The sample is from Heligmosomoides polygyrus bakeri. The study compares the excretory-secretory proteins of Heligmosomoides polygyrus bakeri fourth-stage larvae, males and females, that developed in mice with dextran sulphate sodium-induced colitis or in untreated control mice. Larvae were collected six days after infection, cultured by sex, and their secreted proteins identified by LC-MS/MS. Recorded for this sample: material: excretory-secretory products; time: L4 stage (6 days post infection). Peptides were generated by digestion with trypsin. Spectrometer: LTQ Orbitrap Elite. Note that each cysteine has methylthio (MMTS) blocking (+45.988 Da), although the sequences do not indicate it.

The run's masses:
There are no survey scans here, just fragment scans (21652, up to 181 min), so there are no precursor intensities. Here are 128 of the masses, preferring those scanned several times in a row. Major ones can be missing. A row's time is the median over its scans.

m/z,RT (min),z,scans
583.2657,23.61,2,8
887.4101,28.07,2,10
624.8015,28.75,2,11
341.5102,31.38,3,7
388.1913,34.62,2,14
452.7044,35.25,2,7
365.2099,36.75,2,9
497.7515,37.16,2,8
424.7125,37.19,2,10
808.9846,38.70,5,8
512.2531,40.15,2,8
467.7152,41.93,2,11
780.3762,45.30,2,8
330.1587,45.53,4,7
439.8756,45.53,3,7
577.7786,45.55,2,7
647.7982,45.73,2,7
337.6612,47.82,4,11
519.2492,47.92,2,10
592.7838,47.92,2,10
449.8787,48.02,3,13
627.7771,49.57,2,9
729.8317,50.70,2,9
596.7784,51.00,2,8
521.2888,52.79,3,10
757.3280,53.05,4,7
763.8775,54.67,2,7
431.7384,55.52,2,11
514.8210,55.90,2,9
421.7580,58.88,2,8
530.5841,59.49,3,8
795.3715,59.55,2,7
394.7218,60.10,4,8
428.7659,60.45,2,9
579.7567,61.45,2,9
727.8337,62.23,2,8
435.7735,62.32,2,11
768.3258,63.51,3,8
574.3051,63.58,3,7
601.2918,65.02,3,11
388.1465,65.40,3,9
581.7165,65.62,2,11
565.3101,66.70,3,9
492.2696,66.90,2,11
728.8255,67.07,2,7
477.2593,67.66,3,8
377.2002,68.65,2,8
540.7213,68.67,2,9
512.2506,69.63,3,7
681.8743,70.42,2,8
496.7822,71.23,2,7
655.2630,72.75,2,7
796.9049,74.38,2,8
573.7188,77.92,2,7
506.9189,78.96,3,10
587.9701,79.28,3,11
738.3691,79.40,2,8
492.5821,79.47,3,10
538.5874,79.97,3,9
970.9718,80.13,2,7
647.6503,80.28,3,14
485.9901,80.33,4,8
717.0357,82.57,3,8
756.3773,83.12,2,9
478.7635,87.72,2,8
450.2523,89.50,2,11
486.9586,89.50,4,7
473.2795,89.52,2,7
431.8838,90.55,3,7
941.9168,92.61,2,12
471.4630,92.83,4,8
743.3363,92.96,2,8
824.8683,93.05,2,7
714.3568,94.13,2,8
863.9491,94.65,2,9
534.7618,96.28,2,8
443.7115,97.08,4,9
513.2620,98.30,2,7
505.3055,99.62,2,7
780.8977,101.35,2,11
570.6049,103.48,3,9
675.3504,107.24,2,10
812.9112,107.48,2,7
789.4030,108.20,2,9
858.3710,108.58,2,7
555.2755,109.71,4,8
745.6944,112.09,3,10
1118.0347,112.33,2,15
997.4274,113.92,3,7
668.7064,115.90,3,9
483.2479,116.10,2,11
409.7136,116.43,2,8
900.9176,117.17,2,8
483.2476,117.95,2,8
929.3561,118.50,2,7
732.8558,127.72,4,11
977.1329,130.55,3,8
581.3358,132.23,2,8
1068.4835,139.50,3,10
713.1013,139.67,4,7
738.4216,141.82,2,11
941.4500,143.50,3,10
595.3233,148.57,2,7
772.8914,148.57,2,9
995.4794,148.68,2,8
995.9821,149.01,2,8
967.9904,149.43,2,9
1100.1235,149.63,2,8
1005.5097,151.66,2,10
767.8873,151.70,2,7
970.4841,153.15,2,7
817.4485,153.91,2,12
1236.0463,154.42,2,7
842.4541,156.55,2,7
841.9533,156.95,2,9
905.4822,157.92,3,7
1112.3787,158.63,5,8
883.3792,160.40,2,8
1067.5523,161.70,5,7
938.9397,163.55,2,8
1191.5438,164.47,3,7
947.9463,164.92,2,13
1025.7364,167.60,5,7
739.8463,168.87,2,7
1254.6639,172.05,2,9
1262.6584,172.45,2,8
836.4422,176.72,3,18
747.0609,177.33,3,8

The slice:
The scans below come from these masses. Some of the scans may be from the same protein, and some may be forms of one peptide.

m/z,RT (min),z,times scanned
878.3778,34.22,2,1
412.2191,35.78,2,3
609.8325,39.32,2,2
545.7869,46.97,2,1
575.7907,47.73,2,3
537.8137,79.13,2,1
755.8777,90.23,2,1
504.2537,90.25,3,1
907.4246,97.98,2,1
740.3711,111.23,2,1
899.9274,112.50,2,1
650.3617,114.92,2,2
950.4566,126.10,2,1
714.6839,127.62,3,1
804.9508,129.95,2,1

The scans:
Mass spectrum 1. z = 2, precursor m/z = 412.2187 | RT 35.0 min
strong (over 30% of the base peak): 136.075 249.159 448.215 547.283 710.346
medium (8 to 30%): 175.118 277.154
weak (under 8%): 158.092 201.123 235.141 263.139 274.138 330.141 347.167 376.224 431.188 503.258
Possible peptides:
* IYVTGDR (prob. 0.99)
Source protein: F-BAR domain-containing protein (HPBE_LOCUS9834, A0A3P7ZEG5)
Peak identities:
136.08: immonium Y
158.09: y1-NH3+
175.12: y1+
201.12: internal-VT
249.16: a2+
263.14: internal-YV
277.15: b2+
330.14: y3-NH3+
347.17: y3+
376.22: b3+
431.19: y4-NH3+
448.22: y4+
547.28: y5+
710.35: y6+

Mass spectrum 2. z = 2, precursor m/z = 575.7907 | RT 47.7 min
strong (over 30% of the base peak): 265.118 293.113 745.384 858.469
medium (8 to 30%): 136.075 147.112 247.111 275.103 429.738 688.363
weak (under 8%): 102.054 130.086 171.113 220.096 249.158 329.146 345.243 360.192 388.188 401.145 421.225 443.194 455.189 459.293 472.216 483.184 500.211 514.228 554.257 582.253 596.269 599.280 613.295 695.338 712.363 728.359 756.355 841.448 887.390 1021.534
Possible peptides:
* EYIGNDNVVK (prob. 0.99)
Source protein: F-BAR domain-containing protein (HPBE_LOCUS9834, A0A3P7ZEG5)
Peak identities:
102.05: a1+
130.09: y1-NH3+
136.08: immonium Y
147.11: y1+
171.11: internal-IG
265.12: a2+
275.10: b2-H2O+
293.11: b2+
329.15: internal-DNV
388.19: b3-H2O+
401.15: internal-GNDN
421.23: y8-NH3++
429.74: y8++
459.29: y4+
688.36: y6+
728.36: y7-NH3+
745.38: y7+
841.45: y8-NH3+
858.47: y8+
887.39: b8-H2O+
1021.53: y9+

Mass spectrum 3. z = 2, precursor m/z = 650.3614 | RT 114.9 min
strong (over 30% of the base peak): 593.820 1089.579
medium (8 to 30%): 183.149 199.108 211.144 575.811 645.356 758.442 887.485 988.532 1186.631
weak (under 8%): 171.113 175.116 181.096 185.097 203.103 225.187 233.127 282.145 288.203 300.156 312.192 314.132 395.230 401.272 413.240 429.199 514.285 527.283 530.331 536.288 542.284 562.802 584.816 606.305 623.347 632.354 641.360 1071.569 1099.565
Possible peptides:
* LPTTEIDELLR (prob. 0.99)
Source protein: Peptidase A1 domain-containing protein (HPBE_LOCUS26279, A0A183GUB0)
Peak identities:
171.11: internal-PT-CO
181.10: internal-PT-H2O
183.15: a2+
199.11: internal-PT
203.10: internal-TT
211.14: b2+
282.15: internal-PTT-H2O
288.20: y2+
300.16: internal-PTT
312.19: b3+
395.23: b4-H2O+
413.24: b4+
429.20: internal-PTTE
514.29: a5+
530.33: y4+
536.29: y9-H2O++
542.28: b5+
584.82: y10-H2O++
593.82: y10++
641.36: p-H2O++
645.36: y5+
758.44: y6+
887.49: y7+
988.53: y8+
1071.57: y9-H2O+
1089.58: y9+
1186.63: y10+

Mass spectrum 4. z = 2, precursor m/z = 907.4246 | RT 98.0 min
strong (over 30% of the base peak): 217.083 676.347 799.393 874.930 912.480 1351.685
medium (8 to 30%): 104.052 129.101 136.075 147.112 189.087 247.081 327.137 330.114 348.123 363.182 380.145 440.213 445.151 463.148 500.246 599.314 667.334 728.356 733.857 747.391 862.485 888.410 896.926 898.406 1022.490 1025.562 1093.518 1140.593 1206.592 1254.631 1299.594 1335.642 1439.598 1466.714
Possible peptides:
* YTDVELAM(+15.99)QAADLTEK (prob. 0.90)
Source protein: Heat shock 70 kDa protein 14 (A0A8L8KS98)
Peak identities:
104.05: immonium M
129.10: y1-H2O+
136.08: immonium Y
147.11: y1+
380.15: b3+
676.35: y6+
747.39: y7+
1022.49: y9+
1093.52: y10+
1206.59: y11+
1335.64: y12+

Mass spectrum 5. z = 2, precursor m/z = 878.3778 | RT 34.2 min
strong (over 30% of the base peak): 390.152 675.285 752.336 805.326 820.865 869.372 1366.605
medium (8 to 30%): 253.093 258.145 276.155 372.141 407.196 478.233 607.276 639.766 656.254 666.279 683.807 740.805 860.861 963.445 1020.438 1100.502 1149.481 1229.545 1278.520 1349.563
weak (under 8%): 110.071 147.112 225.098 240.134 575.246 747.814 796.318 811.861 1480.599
Possible peptides:
* DHHHEHNIEEAMEK (prob. 0.99)
Source protein: F-BAR domain-containing protein (HPBE_LOCUS9834, A0A3P7ZEG5)
Peak identities:
110.07: immonium H
147.11: y1+
225.10: a2+
253.09: b2+
258.15: y2-H2O+
276.16: y2+
372.14: b3-H2O+
390.15: b3+
407.20: y3+
478.23: y4+
575.25: b9++
607.28: y5+
639.77: b10++
656.25: b5+
666.28: b11-H2O++
675.29: b11++
683.81: y11++
740.81: b12++
752.34: y12++
796.32: b13-H2O++
805.33: b13++
811.86: y13-H2O++
820.87: y13++
869.37: p-H2O++
963.45: y8+
1020.44: b8+
1100.50: y9+
1149.48: b9+
1229.55: y10+
1278.52: b10+
1349.56: b11+
1366.61: y11+
1480.60: b12+

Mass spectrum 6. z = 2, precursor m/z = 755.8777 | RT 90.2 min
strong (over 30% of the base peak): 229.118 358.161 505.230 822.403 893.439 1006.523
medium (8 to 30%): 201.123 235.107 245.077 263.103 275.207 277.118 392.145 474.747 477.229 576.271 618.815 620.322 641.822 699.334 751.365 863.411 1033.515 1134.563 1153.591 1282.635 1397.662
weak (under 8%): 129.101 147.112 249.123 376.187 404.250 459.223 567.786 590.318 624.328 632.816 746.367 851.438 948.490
Possible peptides:
* IDEFIAAMTDEKK (prob. 0.99)
Source protein: F-BAR domain-containing protein (HPBE_LOCUS9834, A0A3P7ZEG5)
Peak identities:
129.10: y1-H2O+
147.11: y1+
201.12: a2+
229.12: b2+
245.08: internal-DE
249.12: internal-EF-CO
275.21: y2+
277.12: internal-EF
358.16: b3+
376.19: y6++
392.15: internal-DEF
404.25: y3+
505.23: b4+
620.32: y5+
632.82: y11-H2O++
641.82: y11++
699.33: y12++
751.37: y6+
822.40: y7+
893.44: y8+
1006.52: y9+
1153.59: y10+
1282.64: y11+
1397.66: y12+

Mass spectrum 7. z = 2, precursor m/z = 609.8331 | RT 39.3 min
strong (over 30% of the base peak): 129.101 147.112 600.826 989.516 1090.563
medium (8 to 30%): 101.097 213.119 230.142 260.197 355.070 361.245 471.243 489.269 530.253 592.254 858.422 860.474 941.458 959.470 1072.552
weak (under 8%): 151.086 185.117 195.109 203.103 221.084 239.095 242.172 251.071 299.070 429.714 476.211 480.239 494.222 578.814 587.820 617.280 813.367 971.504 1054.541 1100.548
Possible peptides:
* KTEEEIQTLK (prob. 0.99)
Source protein: TPD52 like 1 (HPBE_LOCUS11475, A0A3P8CKQ9)
Peak identities:
129.10: y1-H2O+
147.11: y1+
260.20: y2+
361.25: y3+
429.71: b7++
480.24: b8++
600.83: p-H2O++
617.28: b5+
858.42: b7+
860.47: y7+
941.46: b8-H2O+
959.47: b8+
971.50: y8-H2O+
989.52: y8+
1054.54: b9-H2O+
1072.55: b9+
1090.56: y9+

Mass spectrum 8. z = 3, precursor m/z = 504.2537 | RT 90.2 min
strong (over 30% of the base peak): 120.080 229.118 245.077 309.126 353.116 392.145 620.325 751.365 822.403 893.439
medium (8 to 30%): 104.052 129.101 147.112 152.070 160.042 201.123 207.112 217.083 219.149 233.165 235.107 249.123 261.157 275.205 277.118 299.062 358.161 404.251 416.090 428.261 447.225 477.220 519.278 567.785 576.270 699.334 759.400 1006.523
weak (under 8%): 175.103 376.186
The same neutral mass as scan 6, in a different charge state and at about the same time. Recurring here: that scan's y3+, y5+, y6+, y6++, y7+, y8+, y9+ and y12++.
Possible peptides:
* IDEFIAAMTDEKK (prob. 0.99)
Source protein: F-BAR domain-containing protein (HPBE_LOCUS9834, A0A3P7ZEG5)
Peak identities:
104.05: immonium M
120.08: immonium F
129.10: y1-H2O+
147.11: y1+
201.12: a2+
217.08: internal-TD
229.12: b2+
245.08: internal-DE
249.12: internal-EF-CO
275.21: y2+
277.12: internal-EF
358.16: b3+
376.19: y6++
392.15: internal-DEF
404.25: y3+
447.23: y8++
519.28: y4+
620.33: y5+
699.33: y12++
751.37: y6+
822.40: y7+
893.44: y8+
1006.52: y9+

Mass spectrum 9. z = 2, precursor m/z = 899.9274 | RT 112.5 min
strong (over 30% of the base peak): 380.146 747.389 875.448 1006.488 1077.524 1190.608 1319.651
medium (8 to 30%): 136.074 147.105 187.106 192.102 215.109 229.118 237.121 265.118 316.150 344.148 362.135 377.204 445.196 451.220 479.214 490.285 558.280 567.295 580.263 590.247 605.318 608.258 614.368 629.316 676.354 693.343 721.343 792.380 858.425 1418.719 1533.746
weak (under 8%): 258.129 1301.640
Possible peptides:
* YTDVELAMQAADLTEK selected as M+1 (prob. 0.90)
Source protein: Heat shock 70 kDa protein 14 (A0A8L8KS98)
Peak identities:
136.07: immonium Y
229.12: internal-VE
237.12: a2+
265.12: b2+
316.15: internal-TDV
344.15: internal-DVE
362.14: b3-H2O+
377.20: y3+
380.15: b3+
445.20: internal-TDVE
451.22: a4+
479.21: b4+
490.29: y4+
580.26: a5+
590.25: b5-H2O+
605.32: y5+
608.26: b5+
676.35: y6+
693.34: a6+
721.34: b6+
747.39: y7+
792.38: b7+
858.43: y8-NH3+
875.45: y8+
1006.49: y9+
1077.52: y10+
1190.61: y11+
1301.64: y12-H2O+
1319.65: y12+
1418.72: y13+
1533.75: y14+

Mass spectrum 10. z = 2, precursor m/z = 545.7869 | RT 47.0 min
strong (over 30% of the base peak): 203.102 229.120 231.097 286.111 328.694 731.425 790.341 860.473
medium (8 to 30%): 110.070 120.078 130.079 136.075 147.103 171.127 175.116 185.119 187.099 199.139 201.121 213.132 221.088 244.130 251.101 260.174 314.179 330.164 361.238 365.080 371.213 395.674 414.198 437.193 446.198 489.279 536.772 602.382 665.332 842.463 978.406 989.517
Against scan 7, the neutral mass is about 128.09 Da lighter. Shared peaks include that scan's y3+, y7+ and y8+.
Possible peptides:
* TEEEIQTLK (prob. 0.99)
Source protein: TPD52 like 1 (HPBE_LOCUS11475, A0A3P8CKQ9)
Peak identities:
203.10: a2+
231.10: b2+
361.24: y3+
536.77: p-H2O++
602.38: y5+
731.43: y6+
842.46: y7-H2O+
860.47: y7+
989.52: y8+

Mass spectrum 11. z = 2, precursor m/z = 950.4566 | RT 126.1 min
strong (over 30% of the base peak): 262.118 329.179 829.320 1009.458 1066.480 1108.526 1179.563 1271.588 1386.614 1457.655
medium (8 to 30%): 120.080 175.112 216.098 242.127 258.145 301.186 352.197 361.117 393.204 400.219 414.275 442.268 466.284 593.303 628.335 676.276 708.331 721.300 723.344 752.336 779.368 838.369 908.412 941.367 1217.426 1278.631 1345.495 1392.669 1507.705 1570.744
Possible peptides:
* LSGALADYVTEADAEAFR selected as M+1 (prob. 0.90)
Source protein: Heat shock 70 kDa protein 14 (A0A8L8KS98)
Peak identities:
120.08: immonium F
216.10: internal-SGA
258.15: b3+
301.19: a4+
329.18: b4+
442.27: b5+
593.30: y5+
628.34: b7+
708.33: y6+
779.37: y7+
908.41: y8+
1009.46: y9+
1108.53: y10+
1271.59: y11+
1386.61: y12+
1457.66: y13+
1570.74: y14+

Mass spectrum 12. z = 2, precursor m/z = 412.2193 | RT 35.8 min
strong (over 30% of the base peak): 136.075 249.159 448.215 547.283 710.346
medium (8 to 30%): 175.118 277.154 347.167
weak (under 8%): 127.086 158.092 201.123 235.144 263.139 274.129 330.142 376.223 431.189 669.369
The same precursor as scan 1. The peaks in common include that scan's b2+, b3+, y1+, y3+, y4+, y5+ and y6+.
Possible peptides:
* IYVTGDR (prob. 0.99)
Source protein: F-BAR domain-containing protein (HPBE_LOCUS9834, A0A3P7ZEG5)
Peak identities:
136.08: immonium Y
158.09: y1-NH3+
175.12: y1+
201.12: internal-VT
235.14: internal-YV-CO
249.16: a2+
263.14: internal-YV
277.15: b2+
330.14: y3-NH3+
347.17: y3+
376.22: b3+
431.19: y4-NH3+
448.22: y4+
547.28: y5+
710.35: y6+

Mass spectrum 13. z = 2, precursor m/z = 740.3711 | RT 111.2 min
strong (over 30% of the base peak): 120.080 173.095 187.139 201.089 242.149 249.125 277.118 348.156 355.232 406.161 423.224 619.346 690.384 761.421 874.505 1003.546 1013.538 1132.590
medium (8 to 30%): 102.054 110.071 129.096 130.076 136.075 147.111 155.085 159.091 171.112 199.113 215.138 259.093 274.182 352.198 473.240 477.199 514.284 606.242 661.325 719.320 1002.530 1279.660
Possible peptides:
* AEFEELAAPVFEK (prob. 0.99)
Source protein: Heat shock 70 kDa protein 14 (A0A8L8KS98)
Peak identities:
102.05: immonium E
120.08: immonium F
147.11: y1+
173.10: a2+
201.09: b2+
249.13: internal-EF-CO
259.09: internal-EE
277.12: internal-EF
348.16: b3+
406.16: internal-EFE
423.22: y3+
473.24: internal-PVFE
477.20: b4+
606.24: b5+
619.35: y5+
690.38: y6+
719.32: b6+
761.42: y7+
874.51: y8+
1003.55: y9+
1132.59: y10+
1279.66: y11+

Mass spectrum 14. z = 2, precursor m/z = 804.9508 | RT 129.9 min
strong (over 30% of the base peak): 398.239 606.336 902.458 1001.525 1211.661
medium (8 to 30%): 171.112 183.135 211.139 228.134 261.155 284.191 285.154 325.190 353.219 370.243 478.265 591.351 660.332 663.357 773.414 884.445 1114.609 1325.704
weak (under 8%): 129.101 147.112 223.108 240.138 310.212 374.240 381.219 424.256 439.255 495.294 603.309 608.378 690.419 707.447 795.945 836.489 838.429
Possible peptides:
* LGLNPLVELGNDINK (prob. 0.99)
Source protein: TPD52 like 1 (HPBE_LOCUS11475, A0A3P8CKQ9)
Peak identities:
129.10: y1-H2O+
147.11: y1+
171.11: b2+
228.13: internal-LN
261.16: y2+
285.15: internal-GLN
310.21: internal-PLV
370.24: a4+
374.24: y3+
398.24: b4+
424.26: internal-NPLV
439.26: internal-PLVE
478.27: b5-NH3+
495.29: b5+
591.35: b6-NH3+
603.31: y5+
606.34: y11++
608.38: b6+
660.33: y6+
663.36: y12++
690.42: b7-NH3+
707.45: b7+
773.41: y7+
795.95: p-H2O++
836.49: b8+
884.45: y8-H2O+
902.46: y8+
1001.53: y9+
1114.61: y10+
1211.66: y11+
1325.70: y12+

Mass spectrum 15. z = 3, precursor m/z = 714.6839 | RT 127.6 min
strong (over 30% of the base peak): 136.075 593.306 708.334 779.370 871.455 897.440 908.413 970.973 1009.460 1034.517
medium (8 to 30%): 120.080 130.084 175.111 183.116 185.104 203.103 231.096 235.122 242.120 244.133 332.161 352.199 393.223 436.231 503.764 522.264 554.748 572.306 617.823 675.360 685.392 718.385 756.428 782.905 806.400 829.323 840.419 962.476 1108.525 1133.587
Possible peptides:
* DKLSGALADYVTEADAEAFR (prob. 0.99)
Source protein: Heat shock 70 kDa protein 14 (A0A8L8KS98)
Peak identities:
120.08: immonium F
136.08: immonium Y
203.10: internal-TE-CO
231.10: internal-TE
244.13: b2+
393.22: y3+
436.23: b9++
522.26: y4+
572.31: b6+
593.31: y5+
617.82: b12++
685.39: b7+
708.33: y6+
756.43: b8+
779.37: y7+
871.46: b9+
908.41: y8+
1009.46: y9+
1034.52: b10+
1108.53: y10+
1133.59: b11+

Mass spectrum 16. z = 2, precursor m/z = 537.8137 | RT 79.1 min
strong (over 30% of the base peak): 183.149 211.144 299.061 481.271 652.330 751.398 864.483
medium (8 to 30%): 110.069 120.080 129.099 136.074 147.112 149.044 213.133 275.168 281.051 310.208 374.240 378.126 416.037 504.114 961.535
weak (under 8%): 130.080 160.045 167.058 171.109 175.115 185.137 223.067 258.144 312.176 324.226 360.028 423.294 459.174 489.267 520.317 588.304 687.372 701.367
Possible peptides:
* LPIVYDVQK (prob. 0.99)
Source protein: Heat shock 70 kDa protein 14 (A0A8L8KS98)
Peak identities:
136.07: immonium Y
147.11: y1+
183.15: a2+
211.14: b2+
258.14: y2-NH3+
275.17: y2+
324.23: b3+
374.24: y3+
423.29: b4+
481.27: y8++
489.27: y4+
588.30: internal-PIVYD
652.33: y5+
687.37: internal-PIVYDV
751.40: y6+
864.48: y7+
961.54: y8+

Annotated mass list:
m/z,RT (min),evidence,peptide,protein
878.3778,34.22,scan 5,DHHHEHNIEEAMEK,F-BAR domain-containing protein (A0A3P7ZEG5)
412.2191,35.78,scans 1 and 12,IYVTGDR,F-BAR domain-containing protein (A0A3P7ZEG5)
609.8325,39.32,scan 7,KTEEEIQTLK,TPD52 like 1 (A0A3P8CKQ9)
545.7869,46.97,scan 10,TEEEIQTLK,TPD52 like 1 (A0A3P8CKQ9)
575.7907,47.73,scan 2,EYIGNDNVVK,F-BAR domain-containing protein (A0A3P7ZEG5)
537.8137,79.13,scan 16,LPIVYDVQK,Heat shock 70 kDa protein 14 (A0A8L8KS98)
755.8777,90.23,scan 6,IDEFIAAMTDEKK,F-BAR domain-containing protein (A0A3P7ZEG5)
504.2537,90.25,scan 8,IDEFIAAMTDEKK,F-BAR domain-containing protein (A0A3P7ZEG5)
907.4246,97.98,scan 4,YTDVELAM(+15.99)QAADLTEK,Heat shock 70 kDa protein 14 (A0A8L8KS98)
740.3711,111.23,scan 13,AEFEELAAPVFEK,Heat shock 70 kDa protein 14 (A0A8L8KS98)
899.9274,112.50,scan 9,YTDVELAMQAADLTEK selected as M+1,Heat shock 70 kDa protein 14 (A0A8L8KS98)
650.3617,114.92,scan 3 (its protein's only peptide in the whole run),LPTTEIDELLR,Peptidase A1 domain-containing protein (A0A183GUB0) (rests on one peptide)
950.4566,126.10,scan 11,LSGALADYVTEADAEAFR selected as M+1,Heat shock 70 kDa protein 14 (A0A8L8KS98)
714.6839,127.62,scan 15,DKLSGALADYVTEADAEAFR,Heat shock 70 kDa protein 14 (A0A8L8KS98)
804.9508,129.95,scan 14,LGLNPLVELGNDINK,TPD52 like 1 (A0A3P8CKQ9)

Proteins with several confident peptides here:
- Scans 1, 2, 5, 6, 8 and 12: 4 peptides of F-BAR domain-containing protein (HPBE_LOCUS9834, A0A3P7ZEG5). These scans cover residues 1475-1488, 1504-1510, 1546-1555 and 1573-1585 of its 1629 residues.
- Scans 4, 9, 11, 13, 15 and 16: 5 peptides of Heat shock 70 kDa protein 14 (A0A8L8KS98). These scans cover residues 190-202, 439-463 and 481-500 of its 680 residues.
- Scans 7, 10 and 14: 3 peptides of TPD52 like 1 (HPBE_LOCUS11475, A0A3P8CKQ9). These scans cover residues 31-40 and 57-71 of its 150 residues.